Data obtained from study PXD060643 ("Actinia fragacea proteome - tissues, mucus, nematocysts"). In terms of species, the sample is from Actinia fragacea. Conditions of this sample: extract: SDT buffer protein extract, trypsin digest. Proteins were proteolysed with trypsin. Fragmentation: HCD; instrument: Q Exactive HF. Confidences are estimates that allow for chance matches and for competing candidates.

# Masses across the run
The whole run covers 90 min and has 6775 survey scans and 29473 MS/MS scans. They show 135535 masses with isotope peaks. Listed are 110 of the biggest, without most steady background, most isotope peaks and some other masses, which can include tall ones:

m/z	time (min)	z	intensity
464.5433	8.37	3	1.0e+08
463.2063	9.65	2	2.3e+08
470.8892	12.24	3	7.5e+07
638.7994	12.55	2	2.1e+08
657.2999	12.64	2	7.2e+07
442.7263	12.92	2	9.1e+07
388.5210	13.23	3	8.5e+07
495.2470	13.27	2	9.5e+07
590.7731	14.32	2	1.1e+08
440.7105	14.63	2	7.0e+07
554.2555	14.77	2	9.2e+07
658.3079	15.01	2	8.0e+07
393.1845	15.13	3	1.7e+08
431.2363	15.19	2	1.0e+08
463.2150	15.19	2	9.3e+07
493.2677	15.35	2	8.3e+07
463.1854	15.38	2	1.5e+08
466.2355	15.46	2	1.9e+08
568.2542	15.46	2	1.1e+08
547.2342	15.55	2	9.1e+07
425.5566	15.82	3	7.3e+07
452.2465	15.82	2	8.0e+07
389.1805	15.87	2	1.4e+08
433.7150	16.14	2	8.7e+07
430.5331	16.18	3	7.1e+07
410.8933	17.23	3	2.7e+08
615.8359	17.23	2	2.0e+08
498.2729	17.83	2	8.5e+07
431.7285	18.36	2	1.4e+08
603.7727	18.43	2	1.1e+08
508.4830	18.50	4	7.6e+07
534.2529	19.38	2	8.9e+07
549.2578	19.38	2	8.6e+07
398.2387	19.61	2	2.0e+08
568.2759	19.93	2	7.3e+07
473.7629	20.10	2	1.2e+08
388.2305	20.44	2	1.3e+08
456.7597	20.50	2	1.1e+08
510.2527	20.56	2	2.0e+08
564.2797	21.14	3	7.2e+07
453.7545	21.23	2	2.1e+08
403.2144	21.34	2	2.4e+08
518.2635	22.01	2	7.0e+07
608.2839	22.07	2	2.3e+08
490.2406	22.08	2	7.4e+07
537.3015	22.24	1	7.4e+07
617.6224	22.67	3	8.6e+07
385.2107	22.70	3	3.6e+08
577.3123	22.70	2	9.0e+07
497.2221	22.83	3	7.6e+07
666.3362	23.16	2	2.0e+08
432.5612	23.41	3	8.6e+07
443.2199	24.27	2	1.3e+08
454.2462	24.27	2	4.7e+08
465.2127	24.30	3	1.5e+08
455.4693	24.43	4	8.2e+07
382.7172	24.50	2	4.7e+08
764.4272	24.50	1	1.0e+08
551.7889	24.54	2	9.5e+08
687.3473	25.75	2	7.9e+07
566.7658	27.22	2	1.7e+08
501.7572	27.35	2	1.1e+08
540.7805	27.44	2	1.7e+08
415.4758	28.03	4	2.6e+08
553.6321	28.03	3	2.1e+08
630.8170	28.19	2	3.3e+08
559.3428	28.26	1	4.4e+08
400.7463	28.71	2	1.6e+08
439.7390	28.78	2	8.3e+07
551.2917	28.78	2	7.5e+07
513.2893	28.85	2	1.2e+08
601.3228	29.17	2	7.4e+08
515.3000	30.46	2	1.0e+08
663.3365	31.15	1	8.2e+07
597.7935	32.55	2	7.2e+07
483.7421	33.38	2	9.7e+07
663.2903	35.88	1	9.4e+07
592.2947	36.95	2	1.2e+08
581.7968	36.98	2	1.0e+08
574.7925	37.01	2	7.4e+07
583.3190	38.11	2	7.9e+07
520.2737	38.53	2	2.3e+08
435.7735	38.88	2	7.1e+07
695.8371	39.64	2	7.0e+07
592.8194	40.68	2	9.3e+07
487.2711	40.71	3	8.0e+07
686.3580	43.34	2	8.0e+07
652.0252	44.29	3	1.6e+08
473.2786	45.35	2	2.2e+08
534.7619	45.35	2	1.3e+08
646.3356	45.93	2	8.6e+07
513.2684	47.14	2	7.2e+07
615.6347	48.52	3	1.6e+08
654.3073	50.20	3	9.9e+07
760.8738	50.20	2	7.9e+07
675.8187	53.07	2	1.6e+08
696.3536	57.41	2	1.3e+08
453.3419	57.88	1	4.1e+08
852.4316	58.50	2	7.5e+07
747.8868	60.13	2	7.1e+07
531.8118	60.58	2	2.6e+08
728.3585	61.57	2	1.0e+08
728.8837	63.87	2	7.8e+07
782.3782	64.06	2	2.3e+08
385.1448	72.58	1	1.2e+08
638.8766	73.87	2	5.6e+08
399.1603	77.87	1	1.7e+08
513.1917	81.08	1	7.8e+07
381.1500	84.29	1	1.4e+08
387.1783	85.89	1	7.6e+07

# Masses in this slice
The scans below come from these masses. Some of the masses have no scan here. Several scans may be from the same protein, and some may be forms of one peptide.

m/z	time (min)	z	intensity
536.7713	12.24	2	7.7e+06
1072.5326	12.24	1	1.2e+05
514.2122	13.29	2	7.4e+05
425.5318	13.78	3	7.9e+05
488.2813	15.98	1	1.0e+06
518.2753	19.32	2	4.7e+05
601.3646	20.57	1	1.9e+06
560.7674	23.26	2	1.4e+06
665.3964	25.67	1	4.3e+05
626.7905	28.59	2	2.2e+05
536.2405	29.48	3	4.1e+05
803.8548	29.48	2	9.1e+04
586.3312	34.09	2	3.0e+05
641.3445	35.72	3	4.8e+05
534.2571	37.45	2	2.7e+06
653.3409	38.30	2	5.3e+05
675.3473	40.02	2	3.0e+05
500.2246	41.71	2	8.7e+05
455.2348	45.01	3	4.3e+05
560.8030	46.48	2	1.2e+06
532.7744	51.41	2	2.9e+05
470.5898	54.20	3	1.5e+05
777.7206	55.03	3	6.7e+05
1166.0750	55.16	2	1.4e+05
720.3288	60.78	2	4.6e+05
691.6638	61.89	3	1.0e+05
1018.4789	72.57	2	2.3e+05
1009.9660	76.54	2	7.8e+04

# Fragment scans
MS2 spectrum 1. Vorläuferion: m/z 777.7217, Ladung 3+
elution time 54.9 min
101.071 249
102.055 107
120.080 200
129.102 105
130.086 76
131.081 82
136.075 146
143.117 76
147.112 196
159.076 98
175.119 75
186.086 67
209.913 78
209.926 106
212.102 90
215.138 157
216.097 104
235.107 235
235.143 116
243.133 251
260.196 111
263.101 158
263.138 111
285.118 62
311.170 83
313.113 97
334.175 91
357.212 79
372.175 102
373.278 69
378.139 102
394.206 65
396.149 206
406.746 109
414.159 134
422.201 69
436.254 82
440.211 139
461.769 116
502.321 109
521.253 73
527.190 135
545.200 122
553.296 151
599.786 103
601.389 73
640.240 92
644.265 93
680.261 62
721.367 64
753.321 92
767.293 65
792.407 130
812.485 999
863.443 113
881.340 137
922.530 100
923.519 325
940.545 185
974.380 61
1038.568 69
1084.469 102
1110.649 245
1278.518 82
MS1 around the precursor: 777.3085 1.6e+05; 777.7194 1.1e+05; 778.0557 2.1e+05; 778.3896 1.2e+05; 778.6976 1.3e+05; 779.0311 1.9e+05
Fragment ions: 147.112 (y1), 260.196 (y2), 373.278 (y3), 502.321 (y4), 601.389 (y5), 812.485 (y7), 406.746 (y7^2), 940.545 (y8), 1110.649 (y10), 1278.518 (b13), 129.102 (y1-18), 130.086 (y1-17), 922.530 (y8-18), 923.519 (y8-17), 461.769 (y8-18^2), 313.113 (b4-18), 414.159 (b5-18), 545.200 (b6-18), 644.265 (b7-18), 974.380 (b10-18), 102.055 (a1), 159.076 (a2), 216.097 (a3), 186.086 (internal-QG), 212.102 (internal-PN), 215.138 (internal-EI-28), 243.133 (internal-EI), 311.170 (internal-PNV), 440.211 (internal-PNVE), 553.296 (internal-PNVEI), 101.071 (immonium Q)
Assignment: EGGSTMVDNTTQGIQPNVEILK (0.90)
From: Phosphotriesterase-related protein-like (LOC116288814, A0A6P8H7Q8, Actinia tenebrosa)

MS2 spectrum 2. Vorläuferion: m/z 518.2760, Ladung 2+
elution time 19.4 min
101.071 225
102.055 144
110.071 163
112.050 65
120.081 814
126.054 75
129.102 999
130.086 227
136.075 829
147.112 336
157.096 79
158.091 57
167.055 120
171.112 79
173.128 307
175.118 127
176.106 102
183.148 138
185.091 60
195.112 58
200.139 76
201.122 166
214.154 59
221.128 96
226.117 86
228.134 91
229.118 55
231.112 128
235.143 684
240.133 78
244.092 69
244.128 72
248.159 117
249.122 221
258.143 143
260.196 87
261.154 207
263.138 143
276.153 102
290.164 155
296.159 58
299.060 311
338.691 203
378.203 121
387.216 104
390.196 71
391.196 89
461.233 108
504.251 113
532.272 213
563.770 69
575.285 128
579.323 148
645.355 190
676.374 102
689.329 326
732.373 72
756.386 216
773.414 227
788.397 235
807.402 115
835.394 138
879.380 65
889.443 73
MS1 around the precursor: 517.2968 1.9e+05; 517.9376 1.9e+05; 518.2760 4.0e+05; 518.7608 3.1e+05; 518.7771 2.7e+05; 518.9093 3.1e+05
Fragment ions: 147.112 (y1), 261.154 (y2), 390.196 (y3), 461.233 (y4), 532.272 (y5), 645.355 (y6), 773.414 (y7), 263.138 (b2), 391.196 (b3), 889.443 (b8), 129.102 (y1-18), 130.086 (y1-17), 244.128 (y2-17), 756.386 (y7-17), 378.203 (y7-18^2), 235.143 (a2), 101.071 (immonium Q), 102.055 (immonium E), 136.075 (immonium Y)
Assignment: YVQLAAENK (0.99)
From: Alpha-taxilin-like (LOC116286953, A0A6P8GYW7, Actinia tenebrosa)

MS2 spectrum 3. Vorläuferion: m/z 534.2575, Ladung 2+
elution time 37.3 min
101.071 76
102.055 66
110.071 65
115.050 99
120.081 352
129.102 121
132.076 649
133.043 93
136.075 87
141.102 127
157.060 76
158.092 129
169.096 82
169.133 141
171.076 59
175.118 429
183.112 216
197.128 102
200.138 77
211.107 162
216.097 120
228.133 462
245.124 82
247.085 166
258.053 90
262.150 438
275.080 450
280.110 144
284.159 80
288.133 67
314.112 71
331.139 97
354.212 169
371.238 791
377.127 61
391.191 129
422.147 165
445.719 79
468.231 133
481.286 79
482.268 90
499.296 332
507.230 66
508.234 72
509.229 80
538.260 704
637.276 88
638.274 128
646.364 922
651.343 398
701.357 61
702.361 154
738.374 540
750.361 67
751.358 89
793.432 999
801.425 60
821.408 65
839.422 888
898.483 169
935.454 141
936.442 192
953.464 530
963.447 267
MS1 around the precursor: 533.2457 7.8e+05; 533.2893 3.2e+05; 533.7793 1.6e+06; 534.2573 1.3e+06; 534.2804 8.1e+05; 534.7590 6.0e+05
Fragment ions: 175.118 (y1), 371.238 (y3), 499.296 (y4), 646.364 (y5), 793.432 (y6), 953.464 (y7), 275.080 (b2), 422.147 (b3), 158.092 (y1-17), 354.212 (y3-17), 481.286 (y4-18), 482.268 (y4-17), 936.442 (y7-17), 258.053 (b2-17), 247.085 (a2), 169.133 (internal-PV-28), 197.128 (internal-PV), 101.071 (immonium Q), 120.081 (immonium F), 133.043 (immonium C(cam))
Assignment: NC(cam)FFQPVR (0.99)
From: Phosphotriesterase-related protein-like (LOC116288814, A0A6P8H7Q8, Actinia tenebrosa)

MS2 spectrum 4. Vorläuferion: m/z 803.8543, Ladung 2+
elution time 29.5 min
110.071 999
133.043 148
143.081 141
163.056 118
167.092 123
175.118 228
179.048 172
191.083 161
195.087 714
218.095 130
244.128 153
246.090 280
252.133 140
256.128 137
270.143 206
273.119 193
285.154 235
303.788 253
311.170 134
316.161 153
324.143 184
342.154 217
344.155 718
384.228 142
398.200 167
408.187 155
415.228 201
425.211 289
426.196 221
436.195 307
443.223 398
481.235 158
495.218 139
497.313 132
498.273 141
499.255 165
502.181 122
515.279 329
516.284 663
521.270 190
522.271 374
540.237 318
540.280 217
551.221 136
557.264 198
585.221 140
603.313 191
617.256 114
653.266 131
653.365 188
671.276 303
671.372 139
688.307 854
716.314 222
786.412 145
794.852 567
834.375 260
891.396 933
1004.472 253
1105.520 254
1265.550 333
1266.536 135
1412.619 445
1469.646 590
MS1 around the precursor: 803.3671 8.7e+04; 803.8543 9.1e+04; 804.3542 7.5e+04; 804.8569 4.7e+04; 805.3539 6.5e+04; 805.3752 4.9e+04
Fragment ions: 175.118 (y1), 436.195 (y3), 551.221 (y4), 834.375 (y7), 891.396 (y8), 1004.472 (y9), 1105.520 (y10), 1265.550 (y11), 1412.619 (y12), 1469.646 (y13), 195.087 (b2), 342.154 (b3), 502.181 (b4), 716.314 (b6), 324.143 (b3-18), 585.221 (b5-18), 167.092 (a2), 794.852 (precursor-18^2), 110.071 (immonium H), 133.043 (immonium C(cam))
Assignment: HGFC(cam)TLGPSVDC(cam)TR (0.99)
From: Uncharacterized protein LOC116288363 (LOC116288363, A0A6P8H3P5, Actinia tenebrosa)

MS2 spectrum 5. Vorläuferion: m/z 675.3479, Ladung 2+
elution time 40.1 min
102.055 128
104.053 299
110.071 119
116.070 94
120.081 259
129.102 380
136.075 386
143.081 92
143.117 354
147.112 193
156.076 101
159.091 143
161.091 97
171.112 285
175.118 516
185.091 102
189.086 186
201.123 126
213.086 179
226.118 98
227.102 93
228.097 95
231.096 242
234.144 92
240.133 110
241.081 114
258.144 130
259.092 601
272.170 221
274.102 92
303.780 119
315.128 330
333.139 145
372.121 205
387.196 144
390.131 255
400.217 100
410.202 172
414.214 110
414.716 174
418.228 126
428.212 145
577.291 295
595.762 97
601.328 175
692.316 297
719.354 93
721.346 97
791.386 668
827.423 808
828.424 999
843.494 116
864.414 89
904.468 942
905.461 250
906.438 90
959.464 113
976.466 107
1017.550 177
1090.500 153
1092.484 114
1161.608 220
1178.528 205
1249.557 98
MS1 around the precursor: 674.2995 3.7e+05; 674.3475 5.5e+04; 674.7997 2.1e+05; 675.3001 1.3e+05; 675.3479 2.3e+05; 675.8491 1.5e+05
Fragment ions: 175.118 (y1), 577.291 (y5), 692.316 (y6), 791.386 (y7), 904.468 (y8), 1017.550 (y9), 1161.608 (y11), 189.086 (b2), 333.139 (b4), 228.097 (b3-18), 315.128 (b4-18), 428.212 (b5-18), 161.091 (a2), 240.133 (internal-GSI-18), 258.144 (internal-GSI)
Assignment: STGSIIVDSSLDR (0.99)
From: Cadherin-23-like (LOC116306629, A0A6P8J3I1, Actinia tenebrosa)

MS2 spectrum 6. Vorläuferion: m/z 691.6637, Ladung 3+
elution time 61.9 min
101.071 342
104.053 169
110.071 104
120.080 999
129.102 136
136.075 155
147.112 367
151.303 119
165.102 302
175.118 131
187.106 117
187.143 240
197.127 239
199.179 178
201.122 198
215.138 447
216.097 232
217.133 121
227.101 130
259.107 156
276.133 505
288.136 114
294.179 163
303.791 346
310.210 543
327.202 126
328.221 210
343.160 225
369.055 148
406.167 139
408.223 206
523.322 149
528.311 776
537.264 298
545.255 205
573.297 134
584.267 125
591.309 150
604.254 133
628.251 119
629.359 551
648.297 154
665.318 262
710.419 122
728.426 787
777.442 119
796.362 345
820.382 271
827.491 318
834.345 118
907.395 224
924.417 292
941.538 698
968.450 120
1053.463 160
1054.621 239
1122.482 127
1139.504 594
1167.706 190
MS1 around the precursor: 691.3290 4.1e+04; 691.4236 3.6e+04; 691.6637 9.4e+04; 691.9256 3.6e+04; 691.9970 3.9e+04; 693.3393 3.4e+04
Fragment ions: 147.112 (y1), 294.179 (y2), 408.223 (y3), 537.264 (y4), 665.318 (y5), 796.362 (y6), 924.417 (y7), 1139.504 (y9), 276.133 (b2), 591.309 (b5), 820.382 (b7), 129.102 (y1-18), 648.297 (y5-17), 907.395 (y7-17), 1122.482 (y9-17), 259.107 (b2-17), 573.297 (b5-18), 343.160 (internal-IND), 101.071 (immonium Q), 104.053 (immonium M), 120.080 (immonium F)
Assignment: FQTTINDISQQMQENFK with an M+1 precursor (0.99)
From: Alpha-taxilin-like (LOC116286953, A0A6P8GYW7, Actinia tenebrosa)

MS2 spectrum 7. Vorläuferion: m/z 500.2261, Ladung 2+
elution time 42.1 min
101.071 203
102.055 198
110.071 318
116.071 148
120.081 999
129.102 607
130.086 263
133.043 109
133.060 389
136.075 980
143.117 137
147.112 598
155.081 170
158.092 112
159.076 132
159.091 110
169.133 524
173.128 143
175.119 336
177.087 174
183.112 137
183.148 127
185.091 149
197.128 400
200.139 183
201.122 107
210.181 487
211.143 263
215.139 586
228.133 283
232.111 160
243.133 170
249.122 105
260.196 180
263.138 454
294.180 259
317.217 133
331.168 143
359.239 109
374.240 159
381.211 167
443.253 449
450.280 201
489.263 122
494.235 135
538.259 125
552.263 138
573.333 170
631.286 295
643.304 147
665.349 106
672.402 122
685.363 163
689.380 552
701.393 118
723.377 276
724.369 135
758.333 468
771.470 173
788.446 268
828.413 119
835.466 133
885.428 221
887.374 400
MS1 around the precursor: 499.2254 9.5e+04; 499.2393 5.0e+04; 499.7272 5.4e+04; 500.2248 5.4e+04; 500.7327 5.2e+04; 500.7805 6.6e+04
Fragment ions: -
Assignment: no confident match

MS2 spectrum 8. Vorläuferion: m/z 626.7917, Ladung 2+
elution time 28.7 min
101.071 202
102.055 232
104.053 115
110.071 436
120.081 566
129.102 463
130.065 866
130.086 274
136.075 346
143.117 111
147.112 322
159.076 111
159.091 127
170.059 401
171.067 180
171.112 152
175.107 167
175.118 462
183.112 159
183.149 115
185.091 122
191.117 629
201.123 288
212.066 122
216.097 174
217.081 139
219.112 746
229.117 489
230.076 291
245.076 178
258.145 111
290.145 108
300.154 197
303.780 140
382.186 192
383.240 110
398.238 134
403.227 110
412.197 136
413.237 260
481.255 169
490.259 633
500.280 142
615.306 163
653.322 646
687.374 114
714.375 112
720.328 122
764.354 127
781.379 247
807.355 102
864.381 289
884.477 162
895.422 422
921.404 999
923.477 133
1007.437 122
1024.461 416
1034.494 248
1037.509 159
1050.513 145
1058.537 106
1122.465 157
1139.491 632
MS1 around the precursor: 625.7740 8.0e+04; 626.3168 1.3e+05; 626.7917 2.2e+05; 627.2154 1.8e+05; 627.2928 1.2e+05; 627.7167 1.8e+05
Fragment ions: 175.118 (y1), 290.145 (y2), 403.227 (y3), 490.259 (y4), 653.322 (y5), 781.379 (y6), 895.422 (y7), 1024.461 (y8), 1139.491 (y9), 229.117 (b2), 764.354 (y6-17), 382.186 (y6-18^2), 1007.437 (y8-17), 1122.465 (y9-17), 201.123 (a2), 101.071 (immonium Q), 102.055 (immonium E), 136.075 (immonium Y)
Assignment: IDENQYSLDR (0.99)
From: Calcium-transporting ATPase (LOC116299016, A0A6P8ICL2, Actinia tenebrosa)

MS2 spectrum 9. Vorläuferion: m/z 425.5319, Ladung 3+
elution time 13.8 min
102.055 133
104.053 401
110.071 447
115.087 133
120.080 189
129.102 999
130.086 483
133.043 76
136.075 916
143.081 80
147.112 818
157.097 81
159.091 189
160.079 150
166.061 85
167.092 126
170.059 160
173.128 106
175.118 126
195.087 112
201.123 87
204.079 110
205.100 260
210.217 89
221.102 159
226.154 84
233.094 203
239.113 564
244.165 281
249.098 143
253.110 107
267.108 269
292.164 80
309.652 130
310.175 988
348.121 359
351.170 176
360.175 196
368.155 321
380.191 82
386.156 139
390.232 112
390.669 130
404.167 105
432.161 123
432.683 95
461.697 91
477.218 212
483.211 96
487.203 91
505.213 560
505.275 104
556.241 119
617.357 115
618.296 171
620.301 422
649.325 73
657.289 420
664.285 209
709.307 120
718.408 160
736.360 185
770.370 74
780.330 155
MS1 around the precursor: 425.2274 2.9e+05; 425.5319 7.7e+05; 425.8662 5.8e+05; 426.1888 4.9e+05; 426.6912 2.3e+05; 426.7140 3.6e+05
Fragment ions: 147.112 (y1), 310.175 (y2), 556.241 (y4), 657.289 (y5), 770.370 (y6), 239.113 (b2), 368.155 (b3), 505.213 (b4), 253.110 (b4^2), 618.296 (b5), 309.652 (b5^2), 360.175 (b6^2), 483.211 (b8^2), 129.102 (y1-18), 130.086 (y1-17), 292.164 (y2-18), 221.102 (b2-18), 487.203 (b4-18), 351.170 (b6-18^2), 477.218 (a4), 205.100 (internal-TM-28), 233.094 (internal-TM), 249.098 (internal-HE-18), 267.108 (internal-HE), 348.121 (internal-TMD), 380.191 (internal-EHI), 386.156 (internal-HEH-18), 404.167 (internal-HEH), 102.055 (immonium E), 104.053 (immonium M), 110.071 (immonium H), 136.075 (immonium Y)
Assignment: THEHITMDYK (0.99)
From: Phosphotriesterase-related protein-like (LOC116288814, A0A6P8H7Q8, Actinia tenebrosa)

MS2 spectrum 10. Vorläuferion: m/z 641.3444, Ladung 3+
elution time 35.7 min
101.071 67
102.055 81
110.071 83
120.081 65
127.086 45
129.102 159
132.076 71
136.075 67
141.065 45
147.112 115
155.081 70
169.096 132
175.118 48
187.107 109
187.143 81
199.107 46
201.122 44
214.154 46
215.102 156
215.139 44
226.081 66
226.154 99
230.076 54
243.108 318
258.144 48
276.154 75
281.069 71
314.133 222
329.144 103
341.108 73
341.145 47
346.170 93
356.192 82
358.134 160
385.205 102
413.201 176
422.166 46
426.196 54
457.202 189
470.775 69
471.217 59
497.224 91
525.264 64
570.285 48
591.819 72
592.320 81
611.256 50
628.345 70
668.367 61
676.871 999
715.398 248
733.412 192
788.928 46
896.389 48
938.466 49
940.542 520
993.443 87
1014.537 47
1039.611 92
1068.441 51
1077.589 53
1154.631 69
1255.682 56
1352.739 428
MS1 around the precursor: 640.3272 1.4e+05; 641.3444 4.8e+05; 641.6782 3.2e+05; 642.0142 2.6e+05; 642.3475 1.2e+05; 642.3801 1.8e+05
Fragment ions: 147.112 (y1), 276.154 (y2), 715.398 (y6), 940.542 (y8), 470.775 (y8^2), 1039.611 (y9), 1154.631 (y10), 1255.682 (y11), 628.345 (y11^2), 1352.739 (y12), 676.871 (y12^2), 733.412 (y13^2), 215.102 (b2), 329.144 (b3), 457.202 (b4), 570.285 (b5), 129.102 (y1-18), 258.144 (y2-18), 788.928 (y14-17^2), 187.107 (a2), 187.143 (internal-TI-28), 199.107 (internal-PT), 215.139 (internal-TI), 226.154 (internal-PK), 230.076 (internal-DN), 243.108 (internal-NQ), 314.133 (internal-PTD), 356.192 (internal-NQI), 358.134 (internal-DNQ), 413.201 (internal-PTDV), 471.217 (internal-DNQI), 101.071 (immonium Q), 102.055 (immonium E)
Assignment: VDNQIPTDVPKPQTIEK (0.99)
From: Alpha-taxilin-like (LOC116286953, A0A6P8GYW7, Actinia tenebrosa)

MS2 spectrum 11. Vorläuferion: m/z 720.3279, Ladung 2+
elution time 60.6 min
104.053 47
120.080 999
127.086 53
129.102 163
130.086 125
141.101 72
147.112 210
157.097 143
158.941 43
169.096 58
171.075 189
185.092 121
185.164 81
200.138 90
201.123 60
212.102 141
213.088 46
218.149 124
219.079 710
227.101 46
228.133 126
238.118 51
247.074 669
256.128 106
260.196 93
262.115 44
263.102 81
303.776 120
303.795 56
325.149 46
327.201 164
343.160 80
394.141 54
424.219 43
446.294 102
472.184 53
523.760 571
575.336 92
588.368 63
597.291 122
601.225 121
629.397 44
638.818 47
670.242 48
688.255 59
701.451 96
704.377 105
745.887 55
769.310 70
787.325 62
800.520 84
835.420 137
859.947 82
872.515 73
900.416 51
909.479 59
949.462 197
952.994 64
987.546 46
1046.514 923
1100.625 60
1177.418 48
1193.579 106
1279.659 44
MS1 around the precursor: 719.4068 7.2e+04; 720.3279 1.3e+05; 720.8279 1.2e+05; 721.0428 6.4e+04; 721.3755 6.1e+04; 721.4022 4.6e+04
Fragment ions: 147.112 (y1), 260.196 (y2), 446.294 (y4), 575.336 (y5), 704.377 (y6), 835.420 (y7), 949.462 (y8), 1046.514 (y9), 523.760 (y9^2), 1193.579 (y10), 597.291 (y10^2), 247.074 (b2), 394.141 (b3), 129.102 (y1-18), 130.086 (y1-17), 219.079 (a2), 212.102 (internal-PN), 472.184 (internal-PNME), 601.225 (internal-PNMEE), 688.255 (internal-PNMEES), 104.053 (immonium M), 120.080 (immonium F)
Assignment: DMFPNMEESVIK (0.99)
From: Toll-interacting protein-like (LOC116294132, A0A6P8HR13, Actinia tenebrosa)

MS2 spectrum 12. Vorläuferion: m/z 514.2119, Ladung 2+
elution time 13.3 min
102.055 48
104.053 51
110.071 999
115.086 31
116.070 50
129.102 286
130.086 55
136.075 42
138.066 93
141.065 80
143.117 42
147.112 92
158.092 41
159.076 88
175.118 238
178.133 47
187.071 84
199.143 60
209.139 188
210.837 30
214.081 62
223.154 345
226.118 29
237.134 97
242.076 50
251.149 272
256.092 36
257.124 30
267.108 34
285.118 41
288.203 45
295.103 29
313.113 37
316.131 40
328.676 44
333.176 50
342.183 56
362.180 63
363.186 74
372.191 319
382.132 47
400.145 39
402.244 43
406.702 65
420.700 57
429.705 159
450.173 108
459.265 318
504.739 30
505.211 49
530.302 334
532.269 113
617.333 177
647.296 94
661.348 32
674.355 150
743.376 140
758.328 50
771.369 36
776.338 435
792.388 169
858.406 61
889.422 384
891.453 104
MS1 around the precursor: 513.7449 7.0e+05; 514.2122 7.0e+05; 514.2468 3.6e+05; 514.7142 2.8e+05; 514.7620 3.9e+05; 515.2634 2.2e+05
Fragment ions: -
Assignment: unassigned

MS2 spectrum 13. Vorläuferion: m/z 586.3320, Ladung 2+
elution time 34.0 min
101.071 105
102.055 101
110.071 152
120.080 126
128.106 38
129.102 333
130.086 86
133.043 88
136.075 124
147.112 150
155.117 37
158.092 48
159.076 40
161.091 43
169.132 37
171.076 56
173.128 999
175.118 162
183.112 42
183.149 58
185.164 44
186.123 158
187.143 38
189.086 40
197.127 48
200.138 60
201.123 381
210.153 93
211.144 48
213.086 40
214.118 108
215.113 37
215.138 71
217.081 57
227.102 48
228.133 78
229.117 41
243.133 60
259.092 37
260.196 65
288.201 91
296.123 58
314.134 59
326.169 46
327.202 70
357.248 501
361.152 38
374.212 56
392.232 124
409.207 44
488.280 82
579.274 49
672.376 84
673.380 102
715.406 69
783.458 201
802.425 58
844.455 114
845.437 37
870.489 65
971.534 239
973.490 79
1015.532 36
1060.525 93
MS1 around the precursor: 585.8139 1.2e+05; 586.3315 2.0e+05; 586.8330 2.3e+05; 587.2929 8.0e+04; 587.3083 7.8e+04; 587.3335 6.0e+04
Fragment ions: 147.112 (y1), 260.196 (y2), 357.248 (y3), 783.458 (y7), 392.232 (y7^2), 870.489 (y8), 971.534 (y9), 201.123 (b2), 129.102 (y1-18), 130.086 (y1-17), 183.112 (b2-18), 173.128 (a2), 161.091 (internal-TS-28), 171.076 (internal-TS-18), 183.149 (internal-IP-28), 189.086 (internal-TS), 211.144 (internal-IP), 217.081 (internal-ES), 227.102 (internal-PE), 296.123 (internal-SPE-18), 314.134 (internal-SPE), 102.055 (immonium E)
Assignment: TVTSPESIPLK (0.99)
From: Titin-like isoform X1 (LOC116300042, A0A6P8IES4, Actinia tenebrosa)

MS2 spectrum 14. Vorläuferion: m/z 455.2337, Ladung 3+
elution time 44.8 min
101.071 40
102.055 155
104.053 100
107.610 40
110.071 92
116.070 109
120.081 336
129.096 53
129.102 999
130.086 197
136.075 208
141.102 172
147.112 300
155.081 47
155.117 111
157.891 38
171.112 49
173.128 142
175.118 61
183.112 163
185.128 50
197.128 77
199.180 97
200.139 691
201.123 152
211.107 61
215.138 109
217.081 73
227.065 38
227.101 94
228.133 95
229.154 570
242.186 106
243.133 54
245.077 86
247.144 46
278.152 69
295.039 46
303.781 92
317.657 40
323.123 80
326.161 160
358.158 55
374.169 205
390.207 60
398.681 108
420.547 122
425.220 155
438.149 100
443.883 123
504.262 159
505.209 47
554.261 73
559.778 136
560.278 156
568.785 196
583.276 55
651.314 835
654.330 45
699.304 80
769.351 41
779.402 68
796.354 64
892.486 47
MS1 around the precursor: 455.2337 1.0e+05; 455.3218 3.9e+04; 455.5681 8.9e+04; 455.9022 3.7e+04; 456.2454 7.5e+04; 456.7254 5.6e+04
Fragment ions: 147.112 (y1), 278.152 (y2), 425.220 (y3), 554.261 (y4), 651.314 (y5), 326.161 (y5^2), 779.402 (y6), 390.207 (y6^2), 892.486 (y7), 504.262 (y8^2), 568.785 (y9^2), 228.133 (b2), 129.102 (y1-18), 130.086 (y1-17), 559.778 (y9-18^2), 211.107 (b2-17), 200.139 (a2), 215.138 (internal-IE-28), 217.081 (internal-ED-28), 227.065 (internal-ED-18), 227.101 (internal-PE), 242.186 (internal-LK), 243.133 (internal-IE), 245.077 (internal-ED), 358.158 (internal-IED), 374.169 (internal-PEF), 505.209 (internal-PEFM), 102.055 (immonium E), 104.053 (immonium M), 120.081 (immonium F), 560.278 (y9-18^2 isotope)
Assignment: NIEDLKPEFMK (0.99)
From: Actin cytoskeleton-regulatory complex protein SLA1-like (LOC116307696, A0A6P8J7T8, Actinia tenebrosa)

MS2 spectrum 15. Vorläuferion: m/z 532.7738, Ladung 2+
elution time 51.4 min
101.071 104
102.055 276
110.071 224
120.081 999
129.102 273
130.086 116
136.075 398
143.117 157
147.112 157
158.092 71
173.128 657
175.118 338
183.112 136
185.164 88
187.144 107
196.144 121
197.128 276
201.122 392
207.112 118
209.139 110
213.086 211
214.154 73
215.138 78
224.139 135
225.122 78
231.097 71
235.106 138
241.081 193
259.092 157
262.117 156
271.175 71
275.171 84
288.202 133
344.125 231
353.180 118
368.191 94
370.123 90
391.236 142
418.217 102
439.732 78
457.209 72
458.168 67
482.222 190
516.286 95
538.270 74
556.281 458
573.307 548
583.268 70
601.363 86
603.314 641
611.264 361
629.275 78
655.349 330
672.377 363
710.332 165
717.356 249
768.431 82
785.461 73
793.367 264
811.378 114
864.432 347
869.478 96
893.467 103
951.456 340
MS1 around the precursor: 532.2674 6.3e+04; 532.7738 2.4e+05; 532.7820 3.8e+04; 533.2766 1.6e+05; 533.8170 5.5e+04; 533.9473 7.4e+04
Fragment ions: 147.112 (y1), 391.236 (y3), 603.314 (y5), 717.356 (y6), 864.432 (y7), 951.456 (y8), 201.122 (b2), 129.102 (y1-18), 130.086 (y1-17), 183.112 (b2-18), 173.128 (a2), 344.125 (internal-PDM), 457.209 (internal-PDML), 458.168 (internal-NPDM), 120.081 (immonium F)
Assignment: LSFNPDMLK (0.99)
From: Gamma-aminobutyric acid receptor subunit beta (LOC116302028, A0A6P8IJV7, Actinia tenebrosa)

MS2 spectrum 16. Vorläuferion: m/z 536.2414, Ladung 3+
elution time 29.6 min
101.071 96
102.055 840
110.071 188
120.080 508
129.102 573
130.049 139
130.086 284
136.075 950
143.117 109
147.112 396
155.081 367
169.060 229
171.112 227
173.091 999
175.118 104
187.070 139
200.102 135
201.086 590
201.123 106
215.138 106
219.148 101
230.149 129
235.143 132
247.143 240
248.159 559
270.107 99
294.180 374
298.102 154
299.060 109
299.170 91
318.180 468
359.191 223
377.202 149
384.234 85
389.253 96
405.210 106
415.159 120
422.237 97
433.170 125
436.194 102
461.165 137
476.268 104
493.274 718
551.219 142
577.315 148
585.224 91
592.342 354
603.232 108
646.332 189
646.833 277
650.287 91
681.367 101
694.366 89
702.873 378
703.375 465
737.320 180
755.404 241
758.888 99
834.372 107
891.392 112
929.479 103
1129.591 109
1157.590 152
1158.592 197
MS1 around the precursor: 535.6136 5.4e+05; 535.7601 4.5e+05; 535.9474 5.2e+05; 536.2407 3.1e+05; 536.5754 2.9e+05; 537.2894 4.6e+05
The same neutral mass as scan 4, in a different charge state and at about the same time. Recurring here: that scan's y1, y3, y4, y7 and y8.
Fragment ions: 175.118 (y1), 436.194 (y3), 551.219 (y4), 650.287 (y5), 737.320 (y6), 834.372 (y7), 891.392 (y8), 603.232 (b5), 585.224 (b5-18), 110.071 (immonium H), 120.080 (immonium F)
Assignment: HGFC(cam)TLGPSVDC(cam)TR (0.90)
From: Uncharacterized protein LOC116288363 (LOC116288363, A0A6P8H3P5, Actinia tenebrosa)
Likely interfering peptide: AEINRPAEFTVETK [z=3] - 147.112 (y1), 201.086 (b2), 248.159 (y2), 377.202 (y3), 476.268 (y4), 577.315 (y5), 681.367 (b6)

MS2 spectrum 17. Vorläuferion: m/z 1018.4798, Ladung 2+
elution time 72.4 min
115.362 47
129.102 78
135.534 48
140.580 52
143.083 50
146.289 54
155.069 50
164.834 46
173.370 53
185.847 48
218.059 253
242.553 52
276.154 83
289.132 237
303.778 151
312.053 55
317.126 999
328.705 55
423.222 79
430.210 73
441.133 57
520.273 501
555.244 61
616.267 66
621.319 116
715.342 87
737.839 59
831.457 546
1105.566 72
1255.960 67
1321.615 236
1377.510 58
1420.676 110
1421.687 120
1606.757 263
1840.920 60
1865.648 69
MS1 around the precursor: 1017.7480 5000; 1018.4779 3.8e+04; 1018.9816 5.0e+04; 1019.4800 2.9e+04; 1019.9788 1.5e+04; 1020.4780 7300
Fragment ions: 276.154 (y2), 423.222 (y3), 520.273 (y4), 621.319 (y5), 831.457 (y7), 1321.615 (y11), 1420.676 (y12), 1606.757 (y14), 218.059 (b2), 317.126 (b3), 430.210 (b4), 616.267 (b6), 715.342 (b7), 129.102 (y1-18), 289.132 (a3), 1421.687 (y12 isotope)
Assignment: C(cam)GVIGEVGC(cam)SWPLTPFEK (0.99)
From: Phosphotriesterase-related protein-like (LOC116288814, A0A6P8H7Q8, Actinia tenebrosa)

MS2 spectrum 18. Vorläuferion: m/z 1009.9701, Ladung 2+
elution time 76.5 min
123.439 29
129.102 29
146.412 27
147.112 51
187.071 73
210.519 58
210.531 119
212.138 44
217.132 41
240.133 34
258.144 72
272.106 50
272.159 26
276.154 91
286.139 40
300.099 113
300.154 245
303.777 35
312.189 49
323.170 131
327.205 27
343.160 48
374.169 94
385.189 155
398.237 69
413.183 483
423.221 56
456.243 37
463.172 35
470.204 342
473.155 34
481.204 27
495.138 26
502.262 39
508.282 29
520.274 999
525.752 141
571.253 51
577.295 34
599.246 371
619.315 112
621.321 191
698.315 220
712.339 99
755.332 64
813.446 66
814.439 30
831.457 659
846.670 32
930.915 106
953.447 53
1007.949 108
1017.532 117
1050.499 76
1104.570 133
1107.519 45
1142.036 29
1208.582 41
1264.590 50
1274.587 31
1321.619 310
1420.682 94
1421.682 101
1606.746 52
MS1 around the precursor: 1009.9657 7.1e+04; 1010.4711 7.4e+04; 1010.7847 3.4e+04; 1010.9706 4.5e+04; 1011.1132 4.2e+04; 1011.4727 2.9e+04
Relative to scan 17, this peptide measures about 17.02 Da lighter. The peaks in common include scan 17's y2, y3, y4, y5, y7, y11, y12 and y14. Shifted by that mass: that scan's b3 to 300.099, b4 to 413.183, b6 to 599.246, b7 to 698.315.
Fragment ions: 147.112 (y1), 276.154 (y2), 423.221 (y3), 520.274 (y4), 621.321 (y5), 831.457 (y7), 1017.532 (y8), 1104.570 (y9), 1264.590 (y10), 1321.619 (y11), 1420.682 (y12), 1606.746 (y14), 300.099 (b3), 413.183 (b4), 470.204 (b5), 599.246 (b6), 698.315 (b7), 755.332 (b8), 129.102 (y1-18), 258.144 (y2-18), 502.262 (y4-18), 813.446 (y7-18), 272.106 (a3), 385.189 (a4), 571.253 (a6), 187.071 (internal-GE), 286.139 (internal-GEV), 300.154 (internal-IGE), 312.189 (internal-PLT), 343.160 (internal-GEVG), 374.169 (internal-PFE), 1421.682 (y12 isotope)
Assignment: C(pyrocam)GVIGEVGC(cam)SWPLTPFEK (0.70)
From: Phosphotriesterase-related protein-like (LOC116288814, A0A6P8H7Q8, Actinia tenebrosa), if the peptide is right

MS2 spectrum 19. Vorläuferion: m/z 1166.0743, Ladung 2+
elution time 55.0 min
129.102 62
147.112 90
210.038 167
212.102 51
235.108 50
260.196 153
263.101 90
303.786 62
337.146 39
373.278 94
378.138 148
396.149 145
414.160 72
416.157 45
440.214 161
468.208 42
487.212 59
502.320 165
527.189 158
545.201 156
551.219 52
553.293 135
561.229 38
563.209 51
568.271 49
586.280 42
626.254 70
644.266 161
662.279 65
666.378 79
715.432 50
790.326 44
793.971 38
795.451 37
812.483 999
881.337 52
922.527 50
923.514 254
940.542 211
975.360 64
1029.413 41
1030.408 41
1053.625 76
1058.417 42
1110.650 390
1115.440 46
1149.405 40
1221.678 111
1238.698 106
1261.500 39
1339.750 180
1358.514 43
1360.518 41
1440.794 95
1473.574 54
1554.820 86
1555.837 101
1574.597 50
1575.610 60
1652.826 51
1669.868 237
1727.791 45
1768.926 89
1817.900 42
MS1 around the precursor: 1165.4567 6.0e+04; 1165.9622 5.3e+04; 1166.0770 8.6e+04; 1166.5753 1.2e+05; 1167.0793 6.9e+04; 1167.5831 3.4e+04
The same neutral mass as scan 1, at another charge and at about the same time. Recurring here: that scan's y1, y2, y3, y4, y7, y8 and y10.
Fragment ions: 147.112 (y1), 260.196 (y2), 373.278 (y3), 502.320 (y4), 715.432 (y6), 812.483 (y7), 940.542 (y8), 1053.625 (y9), 1110.650 (y10), 1238.698 (y11), 1339.750 (y12), 1440.794 (y13), 1669.868 (y15), 1768.926 (y16), 563.209 (b6), 662.279 (b7), 129.102 (y1-18), 795.451 (y7-17), 922.527 (y8-18), 923.514 (y8-17), 1221.678 (y11-17), 1652.826 (y15-17), 414.160 (b5-18), 545.201 (b6-18), 644.266 (b7-18), 975.360 (b10-17), 1261.500 (b13-17), 212.102 (internal-PN), 440.214 (internal-PNVE), 553.293 (internal-PNVEI), 666.378 (internal-PNVEIL)
Assignment: EGGSTMVDNTTQGIQPNVEILK (0.99)
From: Phosphotriesterase-related protein-like (LOC116288814, A0A6P8H7Q8, Actinia tenebrosa)

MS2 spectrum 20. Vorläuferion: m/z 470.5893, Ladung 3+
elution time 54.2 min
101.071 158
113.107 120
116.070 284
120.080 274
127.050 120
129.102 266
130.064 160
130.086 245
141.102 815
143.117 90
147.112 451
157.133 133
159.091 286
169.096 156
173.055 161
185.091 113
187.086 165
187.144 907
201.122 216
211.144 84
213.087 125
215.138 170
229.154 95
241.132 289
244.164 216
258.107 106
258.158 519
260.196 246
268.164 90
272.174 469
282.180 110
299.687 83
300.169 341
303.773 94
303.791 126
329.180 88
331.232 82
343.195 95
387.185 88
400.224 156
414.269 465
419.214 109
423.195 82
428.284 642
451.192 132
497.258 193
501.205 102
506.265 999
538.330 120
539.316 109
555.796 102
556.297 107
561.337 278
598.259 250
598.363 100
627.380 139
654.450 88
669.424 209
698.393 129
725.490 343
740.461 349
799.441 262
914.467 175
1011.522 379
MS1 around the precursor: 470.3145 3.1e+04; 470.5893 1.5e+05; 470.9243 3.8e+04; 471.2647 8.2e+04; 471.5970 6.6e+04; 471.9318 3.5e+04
Fragment ions: 147.112 (y1), 260.196 (y2), 414.269 (y4), 561.337 (y5), 698.393 (y6), 799.441 (y7), 400.224 (y7^2), 914.467 (y8), 1011.522 (y9), 506.265 (y9^2), 555.796 (y10^2), 300.169 (b2), 129.102 (y1-18), 130.086 (y1-17), 497.258 (y9-18^2), 272.174 (a2), 268.164 (internal-PGI), 451.192 (internal-PDTH), 501.205 (internal-DTHF), 598.259 (internal-PDTHF), 120.080 (immonium F), 159.091 (immonium W), 556.297 (y10^2 isotope)
Assignment: IWVPDTHFPGIK (0.99)
From: Gamma-aminobutyric acid receptor subunit beta (LOC116302028, A0A6P8IJV7, Actinia tenebrosa)

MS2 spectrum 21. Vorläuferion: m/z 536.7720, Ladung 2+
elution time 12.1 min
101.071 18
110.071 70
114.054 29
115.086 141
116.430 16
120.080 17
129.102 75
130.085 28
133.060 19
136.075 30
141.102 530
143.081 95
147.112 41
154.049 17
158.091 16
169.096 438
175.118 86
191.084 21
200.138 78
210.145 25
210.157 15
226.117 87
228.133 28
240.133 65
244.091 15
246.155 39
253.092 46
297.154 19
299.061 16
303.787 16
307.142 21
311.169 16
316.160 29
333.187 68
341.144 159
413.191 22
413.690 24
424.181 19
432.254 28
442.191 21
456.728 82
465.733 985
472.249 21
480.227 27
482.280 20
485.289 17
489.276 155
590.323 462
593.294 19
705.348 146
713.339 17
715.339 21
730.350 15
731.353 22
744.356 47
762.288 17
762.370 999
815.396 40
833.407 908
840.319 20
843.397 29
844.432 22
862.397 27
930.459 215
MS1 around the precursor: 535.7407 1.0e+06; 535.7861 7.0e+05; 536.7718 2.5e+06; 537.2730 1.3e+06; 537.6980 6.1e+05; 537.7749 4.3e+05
Fragment ions: 175.118 (y1), 432.254 (y4), 489.276 (y5), 590.323 (y6), 705.348 (y7), 226.117 (b2), 297.154 (b3), 158.091 (y1-17), 472.249 (y5-17), 101.071 (a1)
Assignment: QPAADTGGVTR (0.95)
From: Uncharacterized protein LOC116297442 (LOC116297442, A0A6P8IA12, Actinia tenebrosa)

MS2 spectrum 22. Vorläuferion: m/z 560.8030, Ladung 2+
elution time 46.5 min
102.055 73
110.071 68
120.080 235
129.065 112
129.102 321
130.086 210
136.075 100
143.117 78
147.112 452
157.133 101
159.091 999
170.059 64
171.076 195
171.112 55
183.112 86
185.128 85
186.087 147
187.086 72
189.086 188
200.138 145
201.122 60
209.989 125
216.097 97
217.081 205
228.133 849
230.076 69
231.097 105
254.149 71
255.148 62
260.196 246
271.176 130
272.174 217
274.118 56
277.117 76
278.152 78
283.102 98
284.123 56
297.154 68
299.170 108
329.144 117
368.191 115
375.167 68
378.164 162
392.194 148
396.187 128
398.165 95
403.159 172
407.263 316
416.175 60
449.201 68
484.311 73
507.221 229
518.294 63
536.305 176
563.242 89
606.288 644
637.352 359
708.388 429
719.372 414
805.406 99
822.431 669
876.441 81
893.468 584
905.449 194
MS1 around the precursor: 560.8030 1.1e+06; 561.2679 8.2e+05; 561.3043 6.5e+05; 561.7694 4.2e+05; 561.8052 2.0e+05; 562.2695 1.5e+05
Fragment ions: 147.112 (y1), 260.196 (y2), 407.263 (y3), 536.305 (y4), 637.352 (y5), 708.388 (y6), 822.431 (y7), 893.468 (y8), 228.133 (b3), 299.170 (b4), 129.102 (y1-18), 130.086 (y1-17), 518.294 (y4-18), 805.406 (y7-17), 876.441 (y8-17), 396.187 (b5-17), 200.138 (a3), 271.176 (a4), 143.117 (internal-GL-28), 157.133 (internal-LA-28), 171.112 (internal-GL), 185.128 (internal-LA), 186.087 (internal-AN), 231.097 (internal-TE), 277.117 (internal-EF), 378.164 (internal-TEF), 416.175 (internal-NATE), 449.201 (internal-ATEF), 102.055 (immonium E), 120.080 (immonium F)
Assignment: GGLANATEFLK (0.99)
From: cystathionine gamma-lyase (LOC116290948, A0A6P8HG42, Actinia tenebrosa)

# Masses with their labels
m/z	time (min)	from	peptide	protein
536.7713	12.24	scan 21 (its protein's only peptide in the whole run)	QPAADTGGVTR	Uncharacterized protein LOC116297442 (A0A6P8IA12) (rests on one peptide)
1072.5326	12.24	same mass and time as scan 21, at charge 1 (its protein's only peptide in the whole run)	QPAADTGGVTR	Uncharacterized protein LOC116297442 (A0A6P8IA12) (rests on one peptide)
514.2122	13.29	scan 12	unknown	-
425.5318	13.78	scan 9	THEHITMDYK	Phosphotriesterase-related protein-like (A0A6P8H7Q8)
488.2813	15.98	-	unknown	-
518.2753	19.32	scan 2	YVQLAAENK	Alpha-taxilin-like (A0A6P8GYW7)
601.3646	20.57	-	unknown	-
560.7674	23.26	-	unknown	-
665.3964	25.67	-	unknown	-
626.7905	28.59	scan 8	IDENQYSLDR	Calcium-transporting ATPase (A0A6P8ICL2)
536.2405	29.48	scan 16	HGFC(cam)TLGPSVDC(cam)TR	Uncharacterized protein LOC116288363 (A0A6P8H3P5)
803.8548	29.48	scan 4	HGFC(cam)TLGPSVDC(cam)TR	Uncharacterized protein LOC116288363 (A0A6P8H3P5)
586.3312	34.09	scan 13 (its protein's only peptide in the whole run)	TVTSPESIPLK	Titin-like isoform X1 (A0A6P8IES4) (rests on one peptide)
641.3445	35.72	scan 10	VDNQIPTDVPKPQTIEK	Alpha-taxilin-like (A0A6P8GYW7)
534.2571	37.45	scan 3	NC(cam)FFQPVR	Phosphotriesterase-related protein-like (A0A6P8H7Q8)
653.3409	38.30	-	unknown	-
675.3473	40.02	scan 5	STGSIIVDSSLDR	Cadherin-23-like (A0A6P8J3I1)
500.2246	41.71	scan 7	unknown	-
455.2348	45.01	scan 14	NIEDLKPEFMK	Actin cytoskeleton-regulatory complex protein SLA1-like (A0A6P8J7T8)
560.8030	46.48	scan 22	GGLANATEFLK	cystathionine gamma-lyase (A0A6P8HG42)
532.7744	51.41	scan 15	LSFNPDMLK	Gamma-aminobutyric acid receptor subunit beta (A0A6P8IJV7)
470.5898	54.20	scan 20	IWVPDTHFPGIK	Gamma-aminobutyric acid receptor subunit beta (A0A6P8IJV7)
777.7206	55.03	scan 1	EGGSTMVDNTTQGIQPNVEILK	Phosphotriesterase-related protein-like (A0A6P8H7Q8)
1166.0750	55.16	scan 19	EGGSTMVDNTTQGIQPNVEILK	Phosphotriesterase-related protein-like (A0A6P8H7Q8)
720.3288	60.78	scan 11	DMFPNMEESVIK	Toll-interacting protein-like (A0A6P8HR13)
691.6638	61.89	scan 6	FQTTINDISQQMQENFK with an M+1 precursor	Alpha-taxilin-like (A0A6P8GYW7)
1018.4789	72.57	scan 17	C(cam)GVIGEVGC(cam)SWPLTPFEK	Phosphotriesterase-related protein-like (A0A6P8H7Q8)
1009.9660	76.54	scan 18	C(pyrocam)GVIGEVGC(cam)SWPLTPFEK (uncertain)	Phosphotriesterase-related protein-like (A0A6P8H7Q8), if the peptide is right

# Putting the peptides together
- Scans 1, 3, 9, 17 and 19: 4 peptides of Phosphotriesterase-related protein-like (LOC116288814, A0A6P8H7Q8, Actinia tenebrosa). These scans cover residues 23-40, 91-112 and 165-182 of its 350 residues. Scan 18 may belong here too.
- Scans 2, 6 and 10: 3 peptides of Alpha-taxilin-like (LOC116286953, A0A6P8GYW7, Actinia tenebrosa). These scans cover residues 31-47, 89-97 and 170-186 of its 577 residues.
- Scans 15 and 20: 2 peptides of Gamma-aminobutyric acid receptor subunit beta (LOC116302028, A0A6P8IJV7, Actinia tenebrosa). These scans cover residues 128-136 and 138-149 of its 467 residues.